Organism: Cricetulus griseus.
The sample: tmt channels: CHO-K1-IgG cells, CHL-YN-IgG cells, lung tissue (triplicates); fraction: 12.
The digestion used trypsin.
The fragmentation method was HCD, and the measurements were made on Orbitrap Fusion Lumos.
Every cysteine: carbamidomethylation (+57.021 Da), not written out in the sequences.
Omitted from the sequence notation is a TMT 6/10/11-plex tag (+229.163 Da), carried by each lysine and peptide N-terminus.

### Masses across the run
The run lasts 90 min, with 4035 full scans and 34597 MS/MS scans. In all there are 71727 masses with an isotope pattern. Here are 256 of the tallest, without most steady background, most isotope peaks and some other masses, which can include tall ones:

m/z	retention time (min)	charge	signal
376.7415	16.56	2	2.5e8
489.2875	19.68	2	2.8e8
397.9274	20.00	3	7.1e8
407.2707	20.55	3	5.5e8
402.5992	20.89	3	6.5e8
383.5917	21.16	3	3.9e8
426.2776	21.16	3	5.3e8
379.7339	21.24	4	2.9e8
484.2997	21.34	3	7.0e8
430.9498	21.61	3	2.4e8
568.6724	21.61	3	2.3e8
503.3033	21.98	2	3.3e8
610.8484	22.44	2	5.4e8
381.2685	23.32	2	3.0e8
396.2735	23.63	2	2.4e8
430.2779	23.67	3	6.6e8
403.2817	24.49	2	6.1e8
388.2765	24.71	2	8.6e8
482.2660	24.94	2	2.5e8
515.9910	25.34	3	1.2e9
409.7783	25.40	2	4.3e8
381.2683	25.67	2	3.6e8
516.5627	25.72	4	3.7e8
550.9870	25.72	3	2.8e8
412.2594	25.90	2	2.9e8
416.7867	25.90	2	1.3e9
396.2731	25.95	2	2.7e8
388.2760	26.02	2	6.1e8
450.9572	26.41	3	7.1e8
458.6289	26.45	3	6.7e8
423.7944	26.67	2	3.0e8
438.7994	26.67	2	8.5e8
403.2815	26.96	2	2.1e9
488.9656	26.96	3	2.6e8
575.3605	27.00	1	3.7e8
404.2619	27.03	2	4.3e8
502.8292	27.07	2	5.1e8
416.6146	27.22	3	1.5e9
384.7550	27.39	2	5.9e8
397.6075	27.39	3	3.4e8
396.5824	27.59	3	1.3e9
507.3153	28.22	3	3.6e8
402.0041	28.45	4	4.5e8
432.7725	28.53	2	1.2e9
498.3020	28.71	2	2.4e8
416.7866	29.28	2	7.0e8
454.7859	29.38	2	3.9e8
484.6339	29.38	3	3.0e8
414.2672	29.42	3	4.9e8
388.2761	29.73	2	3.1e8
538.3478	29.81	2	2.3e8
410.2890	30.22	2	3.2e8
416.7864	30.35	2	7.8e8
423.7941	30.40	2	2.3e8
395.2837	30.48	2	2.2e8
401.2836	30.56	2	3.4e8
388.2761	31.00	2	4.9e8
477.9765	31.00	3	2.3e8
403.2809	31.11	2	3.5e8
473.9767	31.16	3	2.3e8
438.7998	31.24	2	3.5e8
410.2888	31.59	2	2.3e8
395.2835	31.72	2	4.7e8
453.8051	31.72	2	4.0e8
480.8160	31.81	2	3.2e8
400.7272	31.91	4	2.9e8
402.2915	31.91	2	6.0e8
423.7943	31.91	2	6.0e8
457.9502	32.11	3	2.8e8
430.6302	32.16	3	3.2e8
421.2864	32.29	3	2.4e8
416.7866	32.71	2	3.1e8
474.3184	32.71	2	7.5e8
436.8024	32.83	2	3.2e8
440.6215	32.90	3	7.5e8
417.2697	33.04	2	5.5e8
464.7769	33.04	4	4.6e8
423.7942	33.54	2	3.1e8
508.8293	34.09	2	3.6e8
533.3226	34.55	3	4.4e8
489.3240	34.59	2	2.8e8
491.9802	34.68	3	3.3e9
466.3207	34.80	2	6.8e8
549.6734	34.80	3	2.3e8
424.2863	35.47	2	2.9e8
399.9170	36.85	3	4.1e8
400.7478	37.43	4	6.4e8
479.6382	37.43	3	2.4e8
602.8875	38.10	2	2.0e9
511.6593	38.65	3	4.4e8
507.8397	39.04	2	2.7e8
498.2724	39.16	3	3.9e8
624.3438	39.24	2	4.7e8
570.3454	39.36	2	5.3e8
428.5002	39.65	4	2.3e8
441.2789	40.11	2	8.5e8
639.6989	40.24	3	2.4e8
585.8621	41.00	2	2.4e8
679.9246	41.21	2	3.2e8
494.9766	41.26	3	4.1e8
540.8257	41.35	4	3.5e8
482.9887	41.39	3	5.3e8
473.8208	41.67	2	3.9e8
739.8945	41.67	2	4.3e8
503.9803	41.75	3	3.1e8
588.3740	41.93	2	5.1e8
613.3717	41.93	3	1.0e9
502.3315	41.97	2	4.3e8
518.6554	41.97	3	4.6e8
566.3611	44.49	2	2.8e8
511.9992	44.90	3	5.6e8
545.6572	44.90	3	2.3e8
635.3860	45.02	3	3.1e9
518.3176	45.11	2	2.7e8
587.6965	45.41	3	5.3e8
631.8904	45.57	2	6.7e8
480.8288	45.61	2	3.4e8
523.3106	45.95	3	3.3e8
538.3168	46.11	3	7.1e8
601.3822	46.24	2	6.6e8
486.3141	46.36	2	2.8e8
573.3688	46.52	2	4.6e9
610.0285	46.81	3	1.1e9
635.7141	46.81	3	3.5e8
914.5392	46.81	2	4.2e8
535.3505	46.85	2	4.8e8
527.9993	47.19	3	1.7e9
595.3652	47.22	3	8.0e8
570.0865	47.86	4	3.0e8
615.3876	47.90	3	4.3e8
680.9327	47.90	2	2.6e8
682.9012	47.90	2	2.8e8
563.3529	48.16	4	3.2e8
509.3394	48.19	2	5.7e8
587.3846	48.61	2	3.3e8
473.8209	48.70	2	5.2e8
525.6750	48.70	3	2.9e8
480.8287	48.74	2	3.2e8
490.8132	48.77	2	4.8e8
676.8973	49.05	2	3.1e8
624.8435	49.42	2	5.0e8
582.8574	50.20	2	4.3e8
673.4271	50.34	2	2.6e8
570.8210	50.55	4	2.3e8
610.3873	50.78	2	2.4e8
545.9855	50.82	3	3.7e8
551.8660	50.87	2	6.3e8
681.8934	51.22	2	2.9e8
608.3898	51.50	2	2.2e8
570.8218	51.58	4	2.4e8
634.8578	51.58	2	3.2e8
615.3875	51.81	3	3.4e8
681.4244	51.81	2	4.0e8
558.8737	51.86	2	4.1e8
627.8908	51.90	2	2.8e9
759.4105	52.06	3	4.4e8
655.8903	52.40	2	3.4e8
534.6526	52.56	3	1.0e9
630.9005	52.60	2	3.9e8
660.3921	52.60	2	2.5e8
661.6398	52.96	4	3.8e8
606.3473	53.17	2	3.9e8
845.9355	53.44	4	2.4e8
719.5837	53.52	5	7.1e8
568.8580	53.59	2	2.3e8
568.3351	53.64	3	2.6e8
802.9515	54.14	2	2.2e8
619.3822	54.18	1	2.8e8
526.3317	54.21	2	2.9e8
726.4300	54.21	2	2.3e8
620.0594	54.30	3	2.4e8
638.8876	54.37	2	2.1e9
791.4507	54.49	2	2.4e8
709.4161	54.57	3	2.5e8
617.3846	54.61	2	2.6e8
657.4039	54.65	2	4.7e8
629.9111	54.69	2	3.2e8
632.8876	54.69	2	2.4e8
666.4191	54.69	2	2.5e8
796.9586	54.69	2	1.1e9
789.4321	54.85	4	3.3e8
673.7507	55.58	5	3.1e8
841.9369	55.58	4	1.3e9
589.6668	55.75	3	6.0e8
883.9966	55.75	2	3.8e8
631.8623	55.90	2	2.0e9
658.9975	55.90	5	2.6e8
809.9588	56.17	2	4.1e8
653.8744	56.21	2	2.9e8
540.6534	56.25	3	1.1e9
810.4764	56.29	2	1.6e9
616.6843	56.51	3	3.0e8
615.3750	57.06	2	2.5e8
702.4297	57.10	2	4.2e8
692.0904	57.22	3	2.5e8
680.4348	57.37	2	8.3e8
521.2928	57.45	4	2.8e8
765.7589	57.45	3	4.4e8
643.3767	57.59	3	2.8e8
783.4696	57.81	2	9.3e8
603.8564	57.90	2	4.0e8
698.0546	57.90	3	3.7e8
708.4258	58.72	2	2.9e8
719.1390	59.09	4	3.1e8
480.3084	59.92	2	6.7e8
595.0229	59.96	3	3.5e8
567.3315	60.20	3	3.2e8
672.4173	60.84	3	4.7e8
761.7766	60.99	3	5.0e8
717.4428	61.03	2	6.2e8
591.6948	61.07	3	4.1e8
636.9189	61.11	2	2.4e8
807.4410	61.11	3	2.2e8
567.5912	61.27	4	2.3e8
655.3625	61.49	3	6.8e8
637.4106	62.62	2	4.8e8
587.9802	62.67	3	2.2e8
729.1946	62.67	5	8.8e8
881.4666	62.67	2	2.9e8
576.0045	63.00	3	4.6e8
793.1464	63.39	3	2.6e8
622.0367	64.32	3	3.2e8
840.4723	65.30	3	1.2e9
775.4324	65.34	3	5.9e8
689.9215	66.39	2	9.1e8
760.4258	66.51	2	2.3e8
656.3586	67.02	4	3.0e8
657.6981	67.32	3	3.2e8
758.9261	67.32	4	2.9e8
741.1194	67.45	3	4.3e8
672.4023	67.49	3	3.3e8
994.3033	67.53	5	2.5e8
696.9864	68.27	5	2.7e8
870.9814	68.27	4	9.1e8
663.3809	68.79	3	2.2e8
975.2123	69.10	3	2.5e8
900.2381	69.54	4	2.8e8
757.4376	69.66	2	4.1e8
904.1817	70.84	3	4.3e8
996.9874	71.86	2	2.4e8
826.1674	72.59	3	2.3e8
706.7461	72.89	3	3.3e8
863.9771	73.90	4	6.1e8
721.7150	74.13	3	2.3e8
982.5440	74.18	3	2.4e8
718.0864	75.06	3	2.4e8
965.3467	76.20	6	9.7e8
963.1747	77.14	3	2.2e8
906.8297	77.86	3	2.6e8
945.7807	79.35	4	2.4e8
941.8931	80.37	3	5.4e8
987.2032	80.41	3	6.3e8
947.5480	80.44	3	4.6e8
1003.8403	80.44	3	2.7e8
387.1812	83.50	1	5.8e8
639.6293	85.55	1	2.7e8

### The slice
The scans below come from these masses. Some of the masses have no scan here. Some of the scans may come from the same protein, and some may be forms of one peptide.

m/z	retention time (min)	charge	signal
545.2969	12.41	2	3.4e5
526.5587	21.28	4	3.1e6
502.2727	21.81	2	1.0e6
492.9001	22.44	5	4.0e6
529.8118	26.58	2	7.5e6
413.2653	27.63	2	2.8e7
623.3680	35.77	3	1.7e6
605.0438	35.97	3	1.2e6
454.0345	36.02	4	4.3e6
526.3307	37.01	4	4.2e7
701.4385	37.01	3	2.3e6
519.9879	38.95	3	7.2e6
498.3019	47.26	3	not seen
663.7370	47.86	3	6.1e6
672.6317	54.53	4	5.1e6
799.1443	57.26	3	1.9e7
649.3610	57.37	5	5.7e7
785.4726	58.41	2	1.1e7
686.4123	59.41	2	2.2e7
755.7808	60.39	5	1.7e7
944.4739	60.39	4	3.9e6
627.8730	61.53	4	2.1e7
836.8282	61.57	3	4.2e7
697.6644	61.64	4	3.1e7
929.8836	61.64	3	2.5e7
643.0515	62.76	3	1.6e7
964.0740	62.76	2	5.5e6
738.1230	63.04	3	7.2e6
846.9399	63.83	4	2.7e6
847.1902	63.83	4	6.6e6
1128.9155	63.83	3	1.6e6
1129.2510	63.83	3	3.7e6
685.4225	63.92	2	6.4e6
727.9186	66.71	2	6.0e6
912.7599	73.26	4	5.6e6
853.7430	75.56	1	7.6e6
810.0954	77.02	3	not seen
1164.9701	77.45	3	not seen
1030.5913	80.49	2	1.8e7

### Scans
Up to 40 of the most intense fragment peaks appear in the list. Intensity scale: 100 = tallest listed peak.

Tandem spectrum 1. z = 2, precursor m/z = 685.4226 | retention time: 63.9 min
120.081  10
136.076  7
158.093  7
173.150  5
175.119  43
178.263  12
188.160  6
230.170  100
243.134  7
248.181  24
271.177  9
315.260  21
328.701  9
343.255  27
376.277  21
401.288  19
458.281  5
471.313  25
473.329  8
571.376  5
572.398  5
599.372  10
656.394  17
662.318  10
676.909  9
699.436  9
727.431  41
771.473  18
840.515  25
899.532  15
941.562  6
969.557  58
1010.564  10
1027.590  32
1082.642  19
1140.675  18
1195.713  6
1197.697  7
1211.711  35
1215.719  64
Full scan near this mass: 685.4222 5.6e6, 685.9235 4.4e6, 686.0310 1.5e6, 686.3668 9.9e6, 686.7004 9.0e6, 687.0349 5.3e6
Peptide call: LQQGALELLR (confident, 99%)
From: Nucleoporin 205 (Nup205, A0A8C2QIQ7)
Matched peaks: 230.170: cleaved tag, 969.557: b7, 175.119: y1, 727.431: b5, 1027.590: y9, 343.255: b1, 840.515: b6, 471.313: b2, 315.260: a1, 1082.642: b8, 401.288: y3, 771.473: y7, 656.394: b4, 899.532: y8, 1010.564: y9-17, 599.372: b3, 699.436: a5, 271.177: y2-17, 676.909: prec-17^2+, 243.134: int. LE, 158.093: y1-17, 941.562: a7, 571.376: a3

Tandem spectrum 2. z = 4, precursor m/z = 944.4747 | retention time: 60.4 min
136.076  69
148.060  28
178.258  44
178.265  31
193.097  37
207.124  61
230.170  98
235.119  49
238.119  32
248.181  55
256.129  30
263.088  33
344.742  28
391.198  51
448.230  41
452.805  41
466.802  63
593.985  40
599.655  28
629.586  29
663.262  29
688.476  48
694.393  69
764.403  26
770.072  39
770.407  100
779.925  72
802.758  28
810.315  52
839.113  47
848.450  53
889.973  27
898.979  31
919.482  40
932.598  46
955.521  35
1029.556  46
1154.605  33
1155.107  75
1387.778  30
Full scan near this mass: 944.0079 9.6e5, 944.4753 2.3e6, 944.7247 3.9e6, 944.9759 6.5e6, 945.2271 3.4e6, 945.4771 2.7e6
Peptide call: TKPFPWGDGNHTLFHNPHVNPLPTGYEDE (fairly confident, 90%)
From: Cytochrome c oxidase subunit (A0A3L7HME4)
Matched peaks: 770.407: b16^3+ iso1, 230.170: cleaved tag, 1155.107: b16^2+ iso1, 779.925: b10^2+, 694.393: b8^2+, 136.076: Imm-Y, 466.802: b4^2+, 207.124: int. PH-28, 848.450: b11^2+, 810.315: y7, 235.119: int. PH, 688.476: b2, 932.598: b4, 448.230: int. NPHV, 770.072: b16^3+, 955.521: b13^2+, 1154.605: b16^2+, 263.088: y2, 238.119: int. PTG-18, 898.979: b12^2+, 1387.778: b8, 256.129: int. PTG, 663.262: int. PTGYED, 599.655: b12^3+, 148.060: y1, 344.742: b2^2+, 889.973: b12-18^2+

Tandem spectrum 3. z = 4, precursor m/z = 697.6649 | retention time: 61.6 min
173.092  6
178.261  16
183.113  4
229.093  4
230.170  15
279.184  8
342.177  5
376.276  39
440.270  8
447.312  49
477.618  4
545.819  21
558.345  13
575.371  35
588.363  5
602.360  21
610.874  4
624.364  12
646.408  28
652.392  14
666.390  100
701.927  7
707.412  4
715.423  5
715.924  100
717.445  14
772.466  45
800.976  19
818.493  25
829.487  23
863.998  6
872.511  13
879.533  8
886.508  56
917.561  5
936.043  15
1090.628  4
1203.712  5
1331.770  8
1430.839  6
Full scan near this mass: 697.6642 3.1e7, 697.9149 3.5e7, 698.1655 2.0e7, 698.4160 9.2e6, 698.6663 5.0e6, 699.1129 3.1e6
Peptide call: EKYPNLQVIGGNVVTAAQAK (confident, 98%)
From: Inosine-5'-monophosphate dehydrogenase 2 (IMPDH2, P12269)
Matched peaks: 715.924: b8^2+, 666.390: b7^2+, 886.508: b12^2+, 447.312: y2, 772.466: b9^2+, 376.276: y1, 575.371: y3, 646.408: y4, 818.493: y6, 829.487: b11^2+, 602.360: b6^2+, 545.819: b5^2+, 800.976: b10^2+, 936.043: b13^2+, 230.170: cleaved tag, 717.445: y5, 558.345: y3-17, 1331.770: b7, 879.533: b3, 440.270: b3^2+, 173.092: int. TA, 1430.839: b8, 917.561: y7, 342.177: int. IGGN, 1203.712: b6, 707.412: b8-17^2+, 229.093: int. GGN, 1090.628: b5

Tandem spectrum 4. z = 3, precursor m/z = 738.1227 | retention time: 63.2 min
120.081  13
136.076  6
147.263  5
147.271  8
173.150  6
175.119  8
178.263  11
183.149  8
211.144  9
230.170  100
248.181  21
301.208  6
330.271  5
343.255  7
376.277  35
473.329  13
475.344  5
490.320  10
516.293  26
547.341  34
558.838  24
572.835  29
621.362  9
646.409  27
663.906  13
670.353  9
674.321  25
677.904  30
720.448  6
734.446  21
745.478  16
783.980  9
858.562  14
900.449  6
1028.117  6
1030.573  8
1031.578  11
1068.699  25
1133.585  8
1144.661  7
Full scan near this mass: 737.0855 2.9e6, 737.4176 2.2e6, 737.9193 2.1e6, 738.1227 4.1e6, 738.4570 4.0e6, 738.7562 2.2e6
Peptide call: AEEDKIPLLVVGNK (confident, 99%)
From: small monomeric GTPase (I79_005532, G3H5E5)
Matched peaks: 230.170: cleaved tag, 376.277: y1, 547.341: y3, 677.904: b8^2+, 572.835: b6^2+, 646.409: y4, 516.293: b5^2+, 1068.699: y8, 674.321: b4, 734.446: b9^2+, 745.478: y5, 858.562: y6, 1031.578: b5, 490.320: y2, 211.144: int. IP, 621.362: b7^2+, 783.980: b10^2+, 183.149: int. IP-28, 1144.661: b6, 301.208: b1

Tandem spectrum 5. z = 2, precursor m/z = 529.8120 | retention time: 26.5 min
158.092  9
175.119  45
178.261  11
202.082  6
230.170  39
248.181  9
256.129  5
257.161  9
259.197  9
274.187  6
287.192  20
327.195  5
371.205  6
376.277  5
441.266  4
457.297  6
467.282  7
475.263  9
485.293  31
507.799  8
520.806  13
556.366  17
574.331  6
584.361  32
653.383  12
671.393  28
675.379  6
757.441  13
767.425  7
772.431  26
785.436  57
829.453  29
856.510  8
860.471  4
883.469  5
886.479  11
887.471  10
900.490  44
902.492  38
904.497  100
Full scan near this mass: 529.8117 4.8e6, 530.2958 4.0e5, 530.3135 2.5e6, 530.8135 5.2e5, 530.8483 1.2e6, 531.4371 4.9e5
Peptide call: GPTVSNVR (confident, 99%)
From: Ribosome production factor 2 homolog (Rpf2, A0A8C2LMJ4)
Matched peaks: 785.436: b6, 175.119: y1, 230.170: cleaved tag, 584.361: b4, 485.293: b3, 671.393: b5, 772.431: y7, 287.192: b1, 556.366: a4, 520.806: prec-18^2+, 757.441: a6, 653.383: b5-18, 158.092: y1-17, 257.161: y2-17, 259.197: a1, 475.263: y4, 767.425: b6-18, 467.282: b3-18, 574.331: y5, 371.205: y3-17, 274.187: y2, 675.379: y6, 457.297: a3, 202.082: int. SN

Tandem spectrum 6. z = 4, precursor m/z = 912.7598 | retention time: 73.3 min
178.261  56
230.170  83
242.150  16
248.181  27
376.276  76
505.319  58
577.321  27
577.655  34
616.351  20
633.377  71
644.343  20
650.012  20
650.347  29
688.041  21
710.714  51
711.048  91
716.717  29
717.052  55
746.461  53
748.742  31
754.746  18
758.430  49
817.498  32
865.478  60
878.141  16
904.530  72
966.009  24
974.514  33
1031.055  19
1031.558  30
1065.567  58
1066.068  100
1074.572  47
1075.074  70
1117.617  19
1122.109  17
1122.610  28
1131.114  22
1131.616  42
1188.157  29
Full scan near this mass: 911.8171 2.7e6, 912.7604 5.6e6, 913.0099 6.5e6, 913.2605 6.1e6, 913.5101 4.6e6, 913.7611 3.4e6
Peptide call: RLESSKPSGDVDMSLSLLQEISALQEK (fairly confident, 90%)
From: CAP-Gly domain-containing linker protein 1 isoform X1 (Clip1, A0A9J7GTR7)
Matched peaks: 1066.068: b16-17^2+, 230.170: cleaved tag, 376.276: y1, 904.530: y6, 633.377: y3, 1075.074: b16^2+ iso1, 865.478: b12^2+, 1065.567: b16-18^2+, 505.319: y2, 717.052: b16^3+ iso1, 746.461: y4, 758.430: b10^2+, 1074.572: b16^2+, 1131.616: b17^2+ iso1, 577.655: b12^3+ iso1, 974.514: b14^2+, 817.498: y5, 1031.558: b15^2+ iso1, 716.717: b16^3+, 650.347: b14^3+ iso1, 1122.610: b17-17^2+, 577.321: b12^3+, 966.009: b14-17^2+, 1131.114: b17^2+, 616.351: y3-17, 650.012: b14^3+, 1031.055: b15^2+, 1122.109: b17-18^2+, 242.150: int. LQ

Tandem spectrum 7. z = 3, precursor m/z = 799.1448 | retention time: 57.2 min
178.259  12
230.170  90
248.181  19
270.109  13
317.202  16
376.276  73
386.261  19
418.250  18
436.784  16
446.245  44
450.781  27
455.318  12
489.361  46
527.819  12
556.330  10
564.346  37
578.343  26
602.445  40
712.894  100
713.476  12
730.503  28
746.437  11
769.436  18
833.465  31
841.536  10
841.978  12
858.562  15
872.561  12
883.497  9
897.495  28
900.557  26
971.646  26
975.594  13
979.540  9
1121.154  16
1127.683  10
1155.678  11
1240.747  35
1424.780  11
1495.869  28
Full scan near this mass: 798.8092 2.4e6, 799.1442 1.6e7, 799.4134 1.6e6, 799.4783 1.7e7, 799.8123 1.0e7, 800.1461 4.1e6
Peptide call: SEPKPGTPGDLQQLIK (confident, 99%)
From: DNA/RNA helicase, DEAD/DEAH box type containing protein (H671_4g13156, A0A061I2H3)
Matched peaks: 712.894: b10^2+, 230.170: cleaved tag, 376.276: y1, 489.361: y2, 446.245: b2, 602.445: y3, 1240.747: y9, 833.465: b12^2+, 1495.869: y12, 730.503: y4, 897.495: b13^2+, 450.781: b4^2+, 578.343: b7^2+, 971.646: y6, 900.557: b4, 769.436: b11^2+, 418.250: a2, 317.202: b1, 858.562: y5, 270.109: int. PGD, 975.594: y14^2+, 527.819: b6^2+, 455.318: int. PK, 872.561: a4, 713.476: y4-17, 1155.678: b7, 1424.780: b10, 841.536: y5-17, 1127.683: a7

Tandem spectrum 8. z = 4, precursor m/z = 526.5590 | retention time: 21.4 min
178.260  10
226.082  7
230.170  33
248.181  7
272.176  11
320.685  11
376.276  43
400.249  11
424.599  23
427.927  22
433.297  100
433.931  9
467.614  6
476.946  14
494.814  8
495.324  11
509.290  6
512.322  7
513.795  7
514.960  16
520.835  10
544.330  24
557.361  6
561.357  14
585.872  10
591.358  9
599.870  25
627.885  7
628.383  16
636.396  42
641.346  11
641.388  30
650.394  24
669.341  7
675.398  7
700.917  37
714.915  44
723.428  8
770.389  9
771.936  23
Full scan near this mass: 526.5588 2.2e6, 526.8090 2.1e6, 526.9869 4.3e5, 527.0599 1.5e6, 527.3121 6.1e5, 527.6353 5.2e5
Peptide call: KRPAETGTENQGK (confident, 99%)
From: Ribosome production factor 2 homolog (Rpf2, A0A8C2LMJ4)
Matched peaks: 433.297: y2, 714.915: b9^2+, 376.276: y1, 230.170: cleaved tag, 641.388: b8-18^2+, 599.870: b7^2+, 650.394: b8^2+, 544.330: y3-17, 771.936: b10^2+, 514.960: b10^3+, 561.357: y3, 476.946: b9^3+, 400.249: b7^3+, 520.835: b5^2+, 433.931: b8^3+, 591.358: b7-17^2+, 512.322: b5-17^2+, 675.398: y4

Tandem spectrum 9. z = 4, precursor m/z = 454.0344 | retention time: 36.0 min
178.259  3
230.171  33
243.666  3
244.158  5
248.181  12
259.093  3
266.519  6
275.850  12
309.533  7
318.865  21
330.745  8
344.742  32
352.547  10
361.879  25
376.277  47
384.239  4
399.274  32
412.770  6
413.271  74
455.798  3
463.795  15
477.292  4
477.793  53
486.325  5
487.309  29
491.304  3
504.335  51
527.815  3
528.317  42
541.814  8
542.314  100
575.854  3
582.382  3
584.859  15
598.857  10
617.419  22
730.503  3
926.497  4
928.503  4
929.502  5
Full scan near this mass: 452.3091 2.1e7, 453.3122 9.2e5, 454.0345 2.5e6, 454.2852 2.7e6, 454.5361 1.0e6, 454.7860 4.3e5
Peptide call: TKHEEILQK (confident, 99%)
From: CAP-Gly domain-containing linker protein 1 isoform X1 (Clip1, A0A9J7GTR7)
Matched peaks: 542.314: b5^2+, 413.271: b3^2+, 477.793: b4^2+, 504.335: y2, 376.277: y1, 230.171: cleaved tag, 344.742: b2^2+, 487.309: y2-17, 361.879: b5^3+, 617.419: y3, 318.865: b4^3+, 275.850: b3^3+, 598.857: b6^2+, 486.325: y2-18, 244.158: y2-17^2+, 259.093: int. EE, 730.503: y4

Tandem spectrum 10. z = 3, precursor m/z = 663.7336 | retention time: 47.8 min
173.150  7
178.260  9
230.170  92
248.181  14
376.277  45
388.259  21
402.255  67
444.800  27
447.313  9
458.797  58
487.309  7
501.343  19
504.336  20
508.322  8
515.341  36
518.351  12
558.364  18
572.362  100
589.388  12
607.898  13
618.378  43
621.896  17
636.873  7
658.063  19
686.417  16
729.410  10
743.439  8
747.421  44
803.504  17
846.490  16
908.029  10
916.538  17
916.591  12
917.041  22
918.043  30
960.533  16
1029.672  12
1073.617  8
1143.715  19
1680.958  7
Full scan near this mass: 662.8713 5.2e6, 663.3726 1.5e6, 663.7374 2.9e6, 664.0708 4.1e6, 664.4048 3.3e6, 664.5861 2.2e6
Peptide call: SKELLNVENQK (fairly confident, 90%)
From: CAP-Gly domain-containing linker protein 1 isoform X1 (Clip1, A0A9J7GTR7)
Matched peaks: 572.362: b6^2+, 230.170: cleaved tag, 402.255: b3^2+, 458.797: b4^2+, 376.277: y1, 747.421: y4, 618.378: y3, 515.341: b5^2+, 504.336: y2, 658.063: prec-17^3+, 1143.715: b6, 621.896: b7^2+, 803.504: b3, 960.533: y6, 846.490: y5, 686.417: b8^2+, 916.591: b4, 1029.672: b5, 729.410: y4-18, 1073.617: y7, 743.439: b9^2+, 487.309: y2-17

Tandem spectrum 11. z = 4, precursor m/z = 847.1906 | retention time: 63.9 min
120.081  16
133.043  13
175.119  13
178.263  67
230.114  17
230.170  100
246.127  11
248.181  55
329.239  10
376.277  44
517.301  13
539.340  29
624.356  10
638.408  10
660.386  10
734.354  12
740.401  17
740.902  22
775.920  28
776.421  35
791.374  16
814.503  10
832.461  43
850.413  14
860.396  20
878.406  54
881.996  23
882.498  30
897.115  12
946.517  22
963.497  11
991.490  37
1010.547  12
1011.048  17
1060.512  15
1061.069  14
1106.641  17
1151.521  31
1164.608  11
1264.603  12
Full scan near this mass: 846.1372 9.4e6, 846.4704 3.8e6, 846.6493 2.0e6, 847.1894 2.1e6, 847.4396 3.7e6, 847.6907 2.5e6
Peptide call: VGMGCGSICITQEVLACGRPQATAVYK with an M+1 precursor (confident, 99%)
From: Inosine-5'-monophosphate dehydrogenase 2 (IMPDH2, P12269)
Matched peaks: 230.170: cleaved tag, 878.406: b7, 376.277: y1, 832.461: y13^2+, 991.490: b8, 776.421: y12^2+ iso1, 1151.521: b9, 882.498: y14^2+ iso1, 539.340: y2, 775.920: y12^2+, 881.996: y14^2+, 946.517: y15^2+, 740.902: y11^2+ iso1, 860.396: b7-18, 1106.641: y8, 1011.048: y16^2+ iso1, 230.114: int. TQ, 740.401: y11^2+, 791.374: b6, 1061.069: y17^2+, 850.413: a7, 517.301: b3, 133.043: Imm-C(cam), 1264.603: b10, 1010.547: y16^2+, 734.354: b5, 963.497: a8, 660.386: y10^2+, 329.239: b1, 638.408: y3

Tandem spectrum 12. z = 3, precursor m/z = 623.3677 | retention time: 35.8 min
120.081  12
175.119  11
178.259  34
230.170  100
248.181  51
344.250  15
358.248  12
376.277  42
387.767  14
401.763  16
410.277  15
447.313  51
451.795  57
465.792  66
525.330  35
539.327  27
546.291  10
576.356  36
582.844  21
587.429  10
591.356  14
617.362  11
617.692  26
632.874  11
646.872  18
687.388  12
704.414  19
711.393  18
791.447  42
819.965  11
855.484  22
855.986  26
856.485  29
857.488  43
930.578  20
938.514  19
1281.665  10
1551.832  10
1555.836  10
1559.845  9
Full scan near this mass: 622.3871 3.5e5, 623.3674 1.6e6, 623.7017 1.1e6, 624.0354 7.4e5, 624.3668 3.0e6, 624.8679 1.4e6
Peptide call: KGASQFSQEAK (confident, 99%)
From: DNA polymerase epsilon catalytic subunit (A0A8C2LTS9)
Matched peaks: 230.170: cleaved tag, 465.792: b5^2+, 447.313: y2, 376.277: y1, 791.447: y5, 576.356: y3, 539.327: b6^2+, 617.692: prec-17^3+, 582.844: b7^2+, 930.578: b5, 704.414: y4, 938.514: y6, 646.872: b8^2+, 711.393: b9^2+, 401.763: b4^2+, 687.388: y4-17, 120.081: Imm-F, 358.248: b3^2+, 617.362: prec-18^3+, 1281.665: y10, 587.429: b1

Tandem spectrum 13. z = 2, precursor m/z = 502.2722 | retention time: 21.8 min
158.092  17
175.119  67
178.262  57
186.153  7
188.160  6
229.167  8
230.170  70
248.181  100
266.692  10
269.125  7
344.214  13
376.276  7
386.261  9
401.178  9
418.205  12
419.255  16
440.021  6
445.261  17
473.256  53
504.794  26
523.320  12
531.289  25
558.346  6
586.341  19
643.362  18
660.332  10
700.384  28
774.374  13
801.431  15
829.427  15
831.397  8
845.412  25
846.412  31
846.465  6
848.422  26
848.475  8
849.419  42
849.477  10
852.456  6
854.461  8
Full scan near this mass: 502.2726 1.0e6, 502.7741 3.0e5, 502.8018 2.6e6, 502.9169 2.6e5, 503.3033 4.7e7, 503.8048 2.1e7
Peptide call: NEIGGER (confident, 99%)
From: Signal-induced proliferation-associated 1 like 3 (Sipa1l3, A0A8C2MCV9)
Matched peaks: 230.170: cleaved tag, 175.119: y1, 473.256: b2, 700.384: b5, 531.289: y5, 586.341: b3, 643.362: b4, 158.092: y1-17, 445.261: a2, 829.427: b6, 801.431: a6, 344.214: b1, 418.205: y4, 660.332: y6, 401.178: y4-17, 558.346: a3

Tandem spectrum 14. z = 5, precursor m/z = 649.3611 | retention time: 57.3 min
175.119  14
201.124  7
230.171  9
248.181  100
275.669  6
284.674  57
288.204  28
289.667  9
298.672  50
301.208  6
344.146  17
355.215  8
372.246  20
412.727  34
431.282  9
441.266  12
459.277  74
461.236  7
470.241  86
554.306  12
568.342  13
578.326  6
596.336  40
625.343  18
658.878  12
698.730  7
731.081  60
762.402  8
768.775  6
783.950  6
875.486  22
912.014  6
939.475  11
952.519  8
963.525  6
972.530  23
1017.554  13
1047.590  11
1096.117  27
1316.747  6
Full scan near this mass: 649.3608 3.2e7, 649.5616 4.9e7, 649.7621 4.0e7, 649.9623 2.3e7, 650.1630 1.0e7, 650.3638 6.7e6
Peptide call: no peptide assigned

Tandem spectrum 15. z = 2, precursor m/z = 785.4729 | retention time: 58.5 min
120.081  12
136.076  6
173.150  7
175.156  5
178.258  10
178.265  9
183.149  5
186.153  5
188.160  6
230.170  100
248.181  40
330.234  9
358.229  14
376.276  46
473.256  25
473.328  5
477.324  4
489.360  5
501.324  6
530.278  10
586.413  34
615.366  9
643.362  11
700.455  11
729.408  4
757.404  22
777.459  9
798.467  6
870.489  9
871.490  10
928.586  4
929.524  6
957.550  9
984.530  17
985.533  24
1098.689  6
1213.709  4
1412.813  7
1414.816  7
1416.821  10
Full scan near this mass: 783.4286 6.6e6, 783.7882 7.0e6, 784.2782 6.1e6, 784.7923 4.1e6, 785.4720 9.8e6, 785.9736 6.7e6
Peptide call: QDGLNLNPLK (confident, 99%)
From: DNA/RNA helicase, DEAD/DEAH box type containing protein (H671_4g13156, A0A061I2H3)
Matched peaks: 230.170: cleaved tag, 376.276: y1, 586.413: y3, 473.256: b2, 757.404: b5, 984.530: b7, 358.229: b1, 700.455: y4, 643.362: b4, 530.278: b3, 330.234: a1, 870.489: b6, 615.366: a4, 489.360: y2, 729.408: a5

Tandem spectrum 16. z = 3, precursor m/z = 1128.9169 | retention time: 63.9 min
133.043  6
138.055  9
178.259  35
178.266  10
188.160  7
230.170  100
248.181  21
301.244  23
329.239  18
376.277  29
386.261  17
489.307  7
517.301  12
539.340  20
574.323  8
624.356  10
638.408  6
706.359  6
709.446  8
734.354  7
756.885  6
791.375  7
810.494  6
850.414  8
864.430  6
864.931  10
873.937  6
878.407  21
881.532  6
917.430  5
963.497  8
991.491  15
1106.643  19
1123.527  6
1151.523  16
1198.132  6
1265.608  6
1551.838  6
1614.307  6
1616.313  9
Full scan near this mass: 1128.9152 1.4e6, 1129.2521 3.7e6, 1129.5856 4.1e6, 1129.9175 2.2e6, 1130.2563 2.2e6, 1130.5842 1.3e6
Peptide call: VGMGCGSICITQEVLACGRPQATAVYK (confident, 99%)
From: Inosine-5'-monophosphate dehydrogenase 2 (IMPDH2, P12269)
Matched peaks: 230.170: cleaved tag, 376.277: y1, 301.244: a1, 878.407: b7, 539.340: y2, 1106.643: y8, 329.239: b1, 386.261: b2, 1151.523: b9, 991.491: b8, 517.301: b3, 963.497: a8, 850.414: a7, 709.446: y4, 574.323: b4, 489.307: a3, 734.354: b5, 791.375: b6, 706.359: a5, 133.043: Imm-C(cam), 1123.527: a9, 810.494: y5, 881.532: y6, 638.408: y3

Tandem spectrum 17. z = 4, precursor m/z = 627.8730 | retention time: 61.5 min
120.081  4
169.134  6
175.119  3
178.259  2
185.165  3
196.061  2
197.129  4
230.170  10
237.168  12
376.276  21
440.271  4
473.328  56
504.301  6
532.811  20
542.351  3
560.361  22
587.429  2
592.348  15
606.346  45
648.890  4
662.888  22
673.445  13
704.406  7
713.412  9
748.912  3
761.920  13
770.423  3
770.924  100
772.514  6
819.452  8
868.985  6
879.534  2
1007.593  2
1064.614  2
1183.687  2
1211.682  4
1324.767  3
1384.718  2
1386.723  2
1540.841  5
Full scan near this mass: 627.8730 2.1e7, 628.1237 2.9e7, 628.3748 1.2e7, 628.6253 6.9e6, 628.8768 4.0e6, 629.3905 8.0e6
Peptide call: KYEQGFITDPVVLSPK (confident, 99%)
From: Inosine-5'-monophosphate dehydrogenase 2 (IMPDH2, P12269)
Matched peaks: 770.924: b9^2+, 473.328: y2, 606.346: b6^2+, 560.361: y3, 662.888: b7^2+, 376.276: y1, 532.811: b5^2+, 761.920: b9-18^2+, 673.445: y4, 237.168: y2^2+, 230.170: cleaved tag, 713.412: b8^2+, 819.452: b10^2+, 704.406: b8-18^2+, 169.134: int. PV-28, 772.514: y5, 868.985: b11^2+, 504.301: b4^2+, 1540.841: b9, 1211.682: b6, 197.129: int. PV, 120.081: Imm-F, 440.271: b3^2+, 1324.767: b7, 542.351: y3-18, 1064.614: b5, 1183.687: a6, 587.429: b1, 879.534: b3, 1007.593: b4

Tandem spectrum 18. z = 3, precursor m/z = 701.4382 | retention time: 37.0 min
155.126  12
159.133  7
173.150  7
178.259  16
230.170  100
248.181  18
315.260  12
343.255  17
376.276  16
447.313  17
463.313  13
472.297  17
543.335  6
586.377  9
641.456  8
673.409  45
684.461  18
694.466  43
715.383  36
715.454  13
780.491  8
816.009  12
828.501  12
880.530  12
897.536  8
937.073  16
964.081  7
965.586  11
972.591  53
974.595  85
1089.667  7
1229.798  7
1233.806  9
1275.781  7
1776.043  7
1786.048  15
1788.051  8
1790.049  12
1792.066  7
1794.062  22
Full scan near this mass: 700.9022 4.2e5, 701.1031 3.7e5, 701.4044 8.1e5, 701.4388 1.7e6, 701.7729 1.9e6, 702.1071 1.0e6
Peptide call: LEAGDKKPEAK (confident, 99%)
From: NADH dehydrogenase [ubiquinone] iron-sulfur protein 3, mitochondrial (Ndufs3, G3GYL3)
Matched peaks: 230.170: cleaved tag, 673.409: y4, 694.466: y6^2+, 715.383: b5, 472.297: b2, 343.255: b1, 447.313: y2, 376.276: y1, 715.454: b7^2+, 828.501: b9^2+, 315.260: a1, 880.530: y10^2+, 816.009: y9^2+, 780.491: y8^2+, 543.335: b3

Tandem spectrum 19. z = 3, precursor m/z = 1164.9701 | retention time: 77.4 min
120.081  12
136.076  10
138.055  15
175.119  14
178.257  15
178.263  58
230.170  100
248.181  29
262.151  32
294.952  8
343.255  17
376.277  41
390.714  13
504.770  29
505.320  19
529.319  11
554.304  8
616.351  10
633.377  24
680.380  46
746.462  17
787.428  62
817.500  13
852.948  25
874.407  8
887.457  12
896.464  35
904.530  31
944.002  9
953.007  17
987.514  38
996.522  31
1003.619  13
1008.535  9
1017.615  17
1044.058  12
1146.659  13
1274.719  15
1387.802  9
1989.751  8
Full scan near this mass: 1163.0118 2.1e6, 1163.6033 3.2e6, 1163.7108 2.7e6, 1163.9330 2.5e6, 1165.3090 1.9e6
Peptide call: LESSKPSGDVDMSLSLLQEISALQEK with an M+1 precursor (fairly confident, 90%)
From: CAP-Gly domain-containing linker protein 1 isoform X1 (Clip1, A0A9J7GTR7)
Matched peaks: 230.170: cleaved tag, 787.428: b11^2+, 680.380: b9^2+, 376.277: y1, 987.514: b15-18^2+, 896.464: b13^2+, 996.522: b15^2+, 904.530: y6, 852.948: b12^2+, 633.377: y3, 505.320: y2, 343.255: b1, 746.462: y4, 1017.615: y7, 953.007: b14^2+, 1274.719: y9, 1003.619: b5, 1146.659: y8, 817.500: y5, 1044.058: b16-18^2+, 887.457: b13-18^2+, 616.351: y3-17, 944.002: b14-18^2+, 1387.802: y10

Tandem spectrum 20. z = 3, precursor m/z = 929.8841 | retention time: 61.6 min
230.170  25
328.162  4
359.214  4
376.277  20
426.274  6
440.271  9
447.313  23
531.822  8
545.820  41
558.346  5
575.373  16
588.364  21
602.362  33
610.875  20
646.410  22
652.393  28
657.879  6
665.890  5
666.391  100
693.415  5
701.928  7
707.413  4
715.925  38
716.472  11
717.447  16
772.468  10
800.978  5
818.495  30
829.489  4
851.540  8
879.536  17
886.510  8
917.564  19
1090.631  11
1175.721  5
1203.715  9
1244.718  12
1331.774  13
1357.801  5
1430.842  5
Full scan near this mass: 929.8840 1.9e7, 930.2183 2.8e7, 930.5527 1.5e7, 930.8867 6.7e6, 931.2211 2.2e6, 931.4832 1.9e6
The same neutral mass as scan 3, in a different charge state and at about the same time. The peaks in common include that scan's b12^2+, y1, y2, y3, y4, y5, y6 and y7.
Peptide call: EKYPNLQVIGGNVVTAAQAK (confident, 99%)
From: Inosine-5'-monophosphate dehydrogenase 2 (IMPDH2, P12269)
Matched peaks: 666.391: b7^2+, 545.820: b5^2+, 715.925: b8^2+, 602.362: b6^2+, 818.495: y6, 230.170: cleaved tag, 447.313: y2, 646.410: y4, 376.277: y1, 917.564: y7, 879.536: b3, 717.447: y5, 575.373: y3, 1331.774: b7, 1244.718: y11, 1090.631: b5, 716.472: b2, 772.468: b9^2+, 1203.715: b6, 440.271: b3^2+, 851.540: a3, 886.510: b12^2+, 657.879: b7-17^2+, 1430.842: b8, 558.346: y3-17, 800.978: b10^2+, 1357.801: y12, 1175.721: a6, 707.413: b8-17^2+, 829.489: b11^2+, 328.162: int. GGNV, 359.214: b1

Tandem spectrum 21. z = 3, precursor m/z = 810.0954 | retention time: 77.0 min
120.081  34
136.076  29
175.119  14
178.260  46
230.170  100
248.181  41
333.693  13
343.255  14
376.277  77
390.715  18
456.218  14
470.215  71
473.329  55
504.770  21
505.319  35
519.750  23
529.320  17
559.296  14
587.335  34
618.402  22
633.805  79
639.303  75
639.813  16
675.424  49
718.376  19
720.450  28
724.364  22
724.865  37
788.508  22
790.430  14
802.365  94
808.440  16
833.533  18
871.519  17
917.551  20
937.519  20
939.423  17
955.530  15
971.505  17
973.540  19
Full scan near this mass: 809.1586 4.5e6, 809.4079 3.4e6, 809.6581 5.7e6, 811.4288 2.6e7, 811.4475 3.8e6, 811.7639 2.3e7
Peptide call: MYDYHVLDMIELGIEK with an M+1 precursor (confident, 99%)
From: Ribosome production factor 2 homolog (Rpf2, A0A8C2LMJ4)
Matched peaks: 230.170: cleaved tag, 802.365: b4, 633.805: b8^2+, 376.277: y1, 639.303: b3, 470.215: b5^2+, 675.424: y4, 505.319: y2, 136.076: Imm-Y, 519.750: b6^2+, 788.508: y5, 618.402: y3, 917.551: y6, 939.423: b5

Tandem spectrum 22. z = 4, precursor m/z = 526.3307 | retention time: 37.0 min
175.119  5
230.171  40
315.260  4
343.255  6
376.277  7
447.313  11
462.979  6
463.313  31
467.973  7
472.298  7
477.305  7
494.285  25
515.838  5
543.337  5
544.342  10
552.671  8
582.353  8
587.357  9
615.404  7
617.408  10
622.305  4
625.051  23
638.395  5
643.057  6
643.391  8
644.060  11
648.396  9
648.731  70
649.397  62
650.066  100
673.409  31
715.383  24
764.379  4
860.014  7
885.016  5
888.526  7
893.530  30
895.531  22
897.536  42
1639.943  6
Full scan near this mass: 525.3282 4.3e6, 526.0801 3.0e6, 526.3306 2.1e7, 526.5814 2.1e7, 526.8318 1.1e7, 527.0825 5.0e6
The same neutral mass as scan 18, in a different charge state and at about the same time. Recurring here: that scan's b1, b2, b3, b5, y1, y2 and y4.
Peptide call: LEAGDKKPEAK (confident, 99%)
From: NADH dehydrogenase [ubiquinone] iron-sulfur protein 3, mitochondrial (Ndufs3, G3GYL3)
Matched peaks: 230.171: cleaved tag, 463.313: y6^3+, 673.409: y4, 715.383: b5, 447.313: y2, 544.342: y9^3+, 587.357: y10^3+, 552.671: b9^3+, 472.298: b2, 477.305: b7^3+, 376.277: y1, 343.255: b1, 515.838: y5^2+, 543.337: b3, 315.260: a1

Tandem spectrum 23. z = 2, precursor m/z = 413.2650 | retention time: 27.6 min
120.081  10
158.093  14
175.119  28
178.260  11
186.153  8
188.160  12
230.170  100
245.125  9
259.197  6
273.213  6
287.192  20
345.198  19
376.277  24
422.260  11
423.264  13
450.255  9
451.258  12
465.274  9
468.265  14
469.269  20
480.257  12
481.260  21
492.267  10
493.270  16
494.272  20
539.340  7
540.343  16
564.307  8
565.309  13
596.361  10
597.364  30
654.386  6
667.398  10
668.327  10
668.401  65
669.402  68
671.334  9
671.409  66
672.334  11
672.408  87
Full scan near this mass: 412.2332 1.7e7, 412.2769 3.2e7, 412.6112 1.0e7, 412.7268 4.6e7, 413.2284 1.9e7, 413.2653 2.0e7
Peptide call: no confident match

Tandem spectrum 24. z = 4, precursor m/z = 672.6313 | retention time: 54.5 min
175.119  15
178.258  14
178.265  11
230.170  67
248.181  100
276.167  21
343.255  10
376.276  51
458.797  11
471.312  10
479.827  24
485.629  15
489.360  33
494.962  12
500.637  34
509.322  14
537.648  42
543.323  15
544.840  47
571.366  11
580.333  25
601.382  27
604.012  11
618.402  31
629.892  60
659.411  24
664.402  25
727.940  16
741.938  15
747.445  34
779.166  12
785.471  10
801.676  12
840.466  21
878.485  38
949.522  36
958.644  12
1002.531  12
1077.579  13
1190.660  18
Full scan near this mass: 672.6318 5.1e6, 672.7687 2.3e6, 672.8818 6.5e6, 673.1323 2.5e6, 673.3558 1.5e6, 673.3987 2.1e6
Peptide call: SKLETAIGSHQQAMEELK (confident, 99%)
From: CAP-Gly domain-containing linker protein 1 isoform X1 (Clip1, A0A9J7GTR7)
Matched peaks: 230.170: cleaved tag, 629.892: b8^2+, 376.276: y1, 544.840: b6^2+, 537.648: b11^3+, 878.485: y5, 949.522: y6, 747.445: y4, 489.360: y2, 618.402: y3, 601.382: b7^2+, 664.402: b9-18^2+, 580.333: b12^3+, 741.938: b10^2+, 509.322: b5^2+, 1077.579: y7, 494.962: b10^3+, 604.012: b13^3+, 458.797: b4^2+

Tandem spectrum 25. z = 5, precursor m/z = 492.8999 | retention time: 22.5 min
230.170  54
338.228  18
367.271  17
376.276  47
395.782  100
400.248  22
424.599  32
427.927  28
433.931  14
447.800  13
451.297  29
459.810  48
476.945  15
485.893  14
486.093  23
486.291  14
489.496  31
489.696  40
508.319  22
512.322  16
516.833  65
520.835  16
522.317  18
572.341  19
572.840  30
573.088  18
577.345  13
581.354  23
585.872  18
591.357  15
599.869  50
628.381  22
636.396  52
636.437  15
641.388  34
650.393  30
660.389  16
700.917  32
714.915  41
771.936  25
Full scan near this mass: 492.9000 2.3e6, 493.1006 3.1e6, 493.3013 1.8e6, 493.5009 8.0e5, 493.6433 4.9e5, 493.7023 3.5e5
Relative to scan 8, the neutral mass is about 357.26 Da heavier. Recurring here: that scan's b7^2+, b7^3+, b8^2+, b8^3+, b9^2+, b9^3+, b10^2+ and y1.
Peptide call: KRPAETGTENQGKK (confident, 99%)
From: Ribosome production factor 2 homolog (Rpf2, A0A8C2LMJ4)
Matched peaks: 395.782: y3^2+, 516.833: y5^2+, 230.170: cleaved tag, 599.869: b7^2+, 459.810: y4^2+, 376.276: y1, 714.915: b9^2+, 489.696: prec-17^5+ iso1, 641.388: b8-18^2+, 489.496: prec-17^5+, 650.393: b8^2+, 572.840: y6-17^2+, 451.297: y4-17^2+, 771.936: b10^2+, 581.354: y6^2+, 400.248: b7^3+, 508.319: y5-17^2+, 367.271: y2^2+, 660.389: y8^2+, 512.322: b5-17^2+, 520.835: b5^2+, 476.945: b9^3+, 591.357: b7-17^2+, 433.931: b8^3+, 447.800: b4-17^2+

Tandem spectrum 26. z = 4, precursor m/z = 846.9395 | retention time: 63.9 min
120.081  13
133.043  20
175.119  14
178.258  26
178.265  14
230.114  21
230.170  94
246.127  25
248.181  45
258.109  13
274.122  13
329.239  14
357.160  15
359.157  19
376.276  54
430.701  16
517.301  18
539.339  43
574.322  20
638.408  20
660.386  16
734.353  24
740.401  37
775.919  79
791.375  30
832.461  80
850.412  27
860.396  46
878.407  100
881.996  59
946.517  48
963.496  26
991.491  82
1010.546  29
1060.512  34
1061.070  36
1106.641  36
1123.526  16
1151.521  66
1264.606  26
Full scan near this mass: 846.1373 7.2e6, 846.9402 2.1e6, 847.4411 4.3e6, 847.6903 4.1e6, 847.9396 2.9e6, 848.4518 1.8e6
The same neutral mass as scan 16, at another charge and at about the same time. Shared peaks include scan 16's b6, b7, b8, b9, y1, y2, y3 and y8.
Peptide call: VGMGCGSICITQEVLACGRPQATAVYK (confident, 99%)
From: Inosine-5'-monophosphate dehydrogenase 2 (IMPDH2, P12269)
Matched peaks: 878.407: b7, 230.170: cleaved tag, 991.491: b8, 832.461: y13^2+, 775.919: y12^2+, 1151.521: b9, 881.996: y14^2+, 376.276: y1, 946.517: y15^2+, 860.396: b7-18, 539.339: y2, 740.401: y11^2+, 1106.641: y8, 1061.070: y17^2+, 791.375: b6, 1010.546: y16^2+, 850.412: a7, 963.496: a8, 1264.606: b10, 246.127: int. IC-28, 734.353: b5, 230.114: int. TQ, 574.322: b4, 638.408: y3, 133.043: Imm-C(cam), 359.157: int. TQE, 517.301: b3, 660.386: y10^2+, 1123.526: a9, 329.239: b1, 258.109: int. QE, 274.122: int. IC

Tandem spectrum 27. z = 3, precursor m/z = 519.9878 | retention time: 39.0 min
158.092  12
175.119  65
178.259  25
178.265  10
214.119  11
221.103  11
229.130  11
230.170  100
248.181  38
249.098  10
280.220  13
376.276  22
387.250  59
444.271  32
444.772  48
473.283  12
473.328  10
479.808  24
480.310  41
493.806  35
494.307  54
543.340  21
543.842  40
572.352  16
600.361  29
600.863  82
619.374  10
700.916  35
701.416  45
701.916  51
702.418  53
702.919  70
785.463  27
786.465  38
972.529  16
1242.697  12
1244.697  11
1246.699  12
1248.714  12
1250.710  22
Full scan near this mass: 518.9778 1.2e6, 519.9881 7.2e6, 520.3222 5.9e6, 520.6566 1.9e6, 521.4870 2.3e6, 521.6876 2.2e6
Peptide call: KADNVVNIAR (confident, 99%)
From: Nucleoporin 205 (Nup205, A0A8C2QIQ7)
Matched peaks: 230.170: cleaved tag, 175.119: y1, 387.250: b3^2+, 493.806: b5^2+, 444.271: b4^2+, 600.361: b7^2+, 785.463: y7, 543.340: b6^2+, 572.352: y5, 158.092: y1-17, 473.283: y4, 229.130: y2-17

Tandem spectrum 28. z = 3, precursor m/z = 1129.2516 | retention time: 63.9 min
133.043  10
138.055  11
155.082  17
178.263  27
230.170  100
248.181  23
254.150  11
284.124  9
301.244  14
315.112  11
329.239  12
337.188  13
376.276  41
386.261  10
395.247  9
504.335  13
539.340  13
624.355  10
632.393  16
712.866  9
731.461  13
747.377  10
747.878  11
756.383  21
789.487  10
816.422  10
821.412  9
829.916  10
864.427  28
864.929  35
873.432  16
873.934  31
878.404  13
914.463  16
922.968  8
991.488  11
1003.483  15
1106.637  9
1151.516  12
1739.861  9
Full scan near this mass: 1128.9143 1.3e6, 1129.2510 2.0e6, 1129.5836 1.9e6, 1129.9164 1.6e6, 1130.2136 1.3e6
Peptide call: VGMGCGSICITQEVLACGRPQATAVYK with an M+1 precursor (fairly confident, 90%)
From: Inosine-5'-monophosphate dehydrogenase 2 (IMPDH2, P12269)
Matched peaks: 230.170: cleaved tag, 376.276: y1, 301.244: a1, 878.404: b7, 539.340: y2, 1151.516: b9, 329.239: b1, 991.488: b8, 386.261: b2, 133.043: Imm-C(cam), 1106.637: y8

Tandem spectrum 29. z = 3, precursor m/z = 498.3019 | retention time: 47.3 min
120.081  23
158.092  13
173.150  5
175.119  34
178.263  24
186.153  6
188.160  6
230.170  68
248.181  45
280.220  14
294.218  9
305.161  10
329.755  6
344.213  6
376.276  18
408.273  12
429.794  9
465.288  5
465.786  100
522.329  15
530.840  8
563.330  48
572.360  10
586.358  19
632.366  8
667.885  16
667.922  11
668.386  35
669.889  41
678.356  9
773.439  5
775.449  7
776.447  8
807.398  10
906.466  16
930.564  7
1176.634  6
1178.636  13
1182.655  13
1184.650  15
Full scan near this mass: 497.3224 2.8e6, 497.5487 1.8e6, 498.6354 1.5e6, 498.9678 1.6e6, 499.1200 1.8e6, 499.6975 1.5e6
Peptide call: KVEDLQFR (confident, 99%)
From: CAP-Gly domain-containing linker protein 1 isoform X1 (Clip1, A0A9J7GTR7)
Matched peaks: 465.786: b4^2+, 230.170: cleaved tag, 563.330: y4, 175.119: y1, 120.081: Imm-F, 586.358: b6^2+, 906.466: y7, 522.329: b5^2+, 158.092: y1-17, 408.273: b3^2+, 305.161: y2-17, 807.398: y6, 294.218: b1^2+, 678.356: y5, 930.564: b4

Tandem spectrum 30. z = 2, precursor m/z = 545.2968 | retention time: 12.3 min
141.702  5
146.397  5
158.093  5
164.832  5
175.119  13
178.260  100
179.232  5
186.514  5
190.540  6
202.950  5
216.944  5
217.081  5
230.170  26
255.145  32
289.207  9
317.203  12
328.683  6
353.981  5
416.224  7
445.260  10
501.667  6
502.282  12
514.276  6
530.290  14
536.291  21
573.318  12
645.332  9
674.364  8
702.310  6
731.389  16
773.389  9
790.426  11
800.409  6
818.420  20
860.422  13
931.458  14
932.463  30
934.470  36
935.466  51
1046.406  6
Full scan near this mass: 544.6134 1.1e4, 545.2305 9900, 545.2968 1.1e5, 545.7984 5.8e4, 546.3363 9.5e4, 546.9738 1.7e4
Peptide call: SQGATGSPR (confident, 99%)
From: Myosin-If-like protein (H671_5g13704, A0A061I1E4)
Matched peaks: 255.145: y2-17, 230.170: cleaved tag, 536.291: prec-18^2+, 818.420: b7, 731.389: b6, 175.119: y1, 317.203: b1, 502.282: b3, 573.318: b4, 790.426: a7, 445.260: b2, 645.332: y7, 773.389: y8, 289.207: a1, 674.364: b5, 416.224: y4, 800.409: b7-18, 158.093: y1-17

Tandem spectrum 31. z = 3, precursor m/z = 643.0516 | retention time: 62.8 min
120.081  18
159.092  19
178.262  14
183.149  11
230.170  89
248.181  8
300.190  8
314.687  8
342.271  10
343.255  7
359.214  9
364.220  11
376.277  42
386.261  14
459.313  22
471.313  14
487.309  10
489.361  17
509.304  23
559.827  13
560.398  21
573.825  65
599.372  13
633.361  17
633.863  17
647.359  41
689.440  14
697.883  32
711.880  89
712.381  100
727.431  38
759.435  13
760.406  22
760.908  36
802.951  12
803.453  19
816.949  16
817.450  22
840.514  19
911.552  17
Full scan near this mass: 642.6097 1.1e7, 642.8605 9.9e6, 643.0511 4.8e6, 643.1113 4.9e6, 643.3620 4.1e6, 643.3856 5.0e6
Peptide call: LQQQLAQAQEALK (confident, 99%)
From: Transducin beta-like protein 2 (Tbl2, A0A3L7HMJ0)
Matched peaks: 230.170: cleaved tag, 376.277: y1, 727.431: b4, 560.398: y3, 840.514: b5, 489.361: y2, 911.552: b6, 689.440: y4, 471.313: b2, 599.372: b3, 343.255: b1

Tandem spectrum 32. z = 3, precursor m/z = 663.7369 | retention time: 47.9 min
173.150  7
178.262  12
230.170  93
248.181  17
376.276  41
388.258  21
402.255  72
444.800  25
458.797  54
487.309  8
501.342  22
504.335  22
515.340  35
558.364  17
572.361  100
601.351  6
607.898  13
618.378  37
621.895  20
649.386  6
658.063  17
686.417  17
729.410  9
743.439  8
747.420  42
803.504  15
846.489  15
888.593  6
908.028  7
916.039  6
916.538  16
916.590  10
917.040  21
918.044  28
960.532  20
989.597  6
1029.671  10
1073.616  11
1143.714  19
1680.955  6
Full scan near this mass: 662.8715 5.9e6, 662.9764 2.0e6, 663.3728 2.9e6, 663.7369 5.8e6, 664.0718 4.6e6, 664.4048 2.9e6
The same precursor as scan 10 and at about the same time. Shared peaks include that scan's b9^2+, y1, y2, y3, y4, y5, y6 and y7.
Peptide call: SKELLNVENQK (confident, 99%)
From: CAP-Gly domain-containing linker protein 1 isoform X1 (Clip1, A0A9J7GTR7)
Matched peaks: 572.361: b6^2+, 230.170: cleaved tag, 402.255: b3^2+, 458.797: b4^2+, 747.420: y4, 376.276: y1, 618.378: y3, 515.340: b5^2+, 504.335: y2, 621.895: b7^2+, 960.532: y6, 1143.714: b6, 658.063: prec-17^3+, 686.417: b8^2+, 803.504: b3, 846.489: y5, 1073.616: y7, 916.590: b4, 1029.671: b5, 729.410: y4-18, 743.439: b9^2+, 487.309: y2-17, 888.593: a4, 601.351: y3-17

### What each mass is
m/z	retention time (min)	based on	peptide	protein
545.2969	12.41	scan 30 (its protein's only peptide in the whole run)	SQGATGSPR	Myosin-If-like protein (A0A061I1E4) (rests on one peptide)
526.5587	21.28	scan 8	KRPAETGTENQGK	Rpf2
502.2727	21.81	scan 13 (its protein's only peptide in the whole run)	NEIGGER	Sipa1l3 (rests on one peptide)
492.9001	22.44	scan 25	KRPAETGTENQGKK	Rpf2
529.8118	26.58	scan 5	GPTVSNVR	Rpf2
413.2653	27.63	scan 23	no label	-
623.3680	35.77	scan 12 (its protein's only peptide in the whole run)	KGASQFSQEAK	DNA polymerase epsilon catalytic subunit (A0A8C2LTS9) (rests on one peptide)
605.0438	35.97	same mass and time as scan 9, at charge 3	TKHEEILQK	Clip1
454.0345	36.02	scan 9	TKHEEILQK	Clip1
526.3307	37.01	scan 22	LEAGDKKPEAK	Ndufs3
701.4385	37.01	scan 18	LEAGDKKPEAK	Ndufs3
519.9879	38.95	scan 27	KADNVVNIAR	Nup205
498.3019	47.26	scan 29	KVEDLQFR	Clip1
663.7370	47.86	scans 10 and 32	SKELLNVENQK	Clip1
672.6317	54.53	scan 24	SKLETAIGSHQQAMEELK	Clip1
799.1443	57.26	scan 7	SEPKPGTPGDLQQLIK	DNA/RNA helicase, DEAD/DEAH box type containing protein (A0A061I2H3)
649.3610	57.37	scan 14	no label	-
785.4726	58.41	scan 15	QDGLNLNPLK	DNA/RNA helicase, DEAD/DEAH box type containing protein (A0A061I2H3)
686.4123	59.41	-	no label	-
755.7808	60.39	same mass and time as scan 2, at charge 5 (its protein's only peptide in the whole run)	TKPFPWGDGNHTLFHNPHVNPLPTGYEDE	Cytochrome c oxidase subunit (A0A3L7HME4) (rests on one peptide)
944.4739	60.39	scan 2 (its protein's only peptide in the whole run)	TKPFPWGDGNHTLFHNPHVNPLPTGYEDE	Cytochrome c oxidase subunit (A0A3L7HME4) (rests on one peptide)
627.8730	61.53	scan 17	KYEQGFITDPVVLSPK	IMPDH2
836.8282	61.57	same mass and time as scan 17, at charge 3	KYEQGFITDPVVLSPK	IMPDH2
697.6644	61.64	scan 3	EKYPNLQVIGGNVVTAAQAK	IMPDH2
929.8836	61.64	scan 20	EKYPNLQVIGGNVVTAAQAK	IMPDH2
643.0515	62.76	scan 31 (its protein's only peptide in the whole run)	LQQQLAQAQEALK	Tbl2 (rests on one peptide)
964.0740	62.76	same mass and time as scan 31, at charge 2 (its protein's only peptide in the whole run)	LQQQLAQAQEALK	Tbl2 (rests on one peptide)
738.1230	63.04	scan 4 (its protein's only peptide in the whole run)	AEEDKIPLLVVGNK	small monomeric GTPase (G3H5E5) (rests on one peptide)
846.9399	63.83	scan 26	VGMGCGSICITQEVLACGRPQATAVYK	IMPDH2
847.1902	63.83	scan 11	VGMGCGSICITQEVLACGRPQATAVYK with an M+1 precursor	IMPDH2
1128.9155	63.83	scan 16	VGMGCGSICITQEVLACGRPQATAVYK	IMPDH2
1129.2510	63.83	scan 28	VGMGCGSICITQEVLACGRPQATAVYK with an M+1 precursor	IMPDH2
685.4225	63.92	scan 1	LQQGALELLR	Nup205
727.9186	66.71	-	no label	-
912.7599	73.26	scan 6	RLESSKPSGDVDMSLSLLQEISALQEK	Clip1
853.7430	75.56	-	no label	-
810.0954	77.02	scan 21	MYDYHVLDMIELGIEK with an M+1 precursor	Rpf2
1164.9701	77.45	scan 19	LESSKPSGDVDMSLSLLQEISALQEK with an M+1 precursor	Clip1
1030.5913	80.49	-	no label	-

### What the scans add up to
- Scans 1 and 27: 2 peptides of Nucleoporin 205 (Nup205, A0A8C2QIQ7). These scans cover residues 939-948 and 1613-1622 of its 2054 residues.
- Scans 3, 11, 16, 17, 20, 26 and 28: 3 peptides of Inosine-5'-monophosphate dehydrogenase 2 (IMPDH2, P12269). These scans cover residues 109-124, 292-311 and 323-349 of its 514 residues.
- Scans 5, 8, 21 and 25: 4 peptides of Ribosome production factor 2 homolog (Rpf2, A0A8C2LMJ4). These scans cover residues 109-124, 170-177 and 287-300 of its 307 residues.
- Scans 6, 9, 10, 19, 24, 29 and 32: 6 peptides of CAP-Gly domain-containing linker protein 1 isoform X1 (Clip1, A0A9J7GTR7). These scans cover residues 436-443, 531-557, 624-641, 1037-1045 and 1895-1905 of its 2193 residues.
- Scans 7 and 15: 2 peptides of DNA/RNA helicase, DEAD/DEAH box type containing protein (H671_4g13156, A0A061I2H3). These scans cover residues 194-209 and 331-340 of its 388 residues.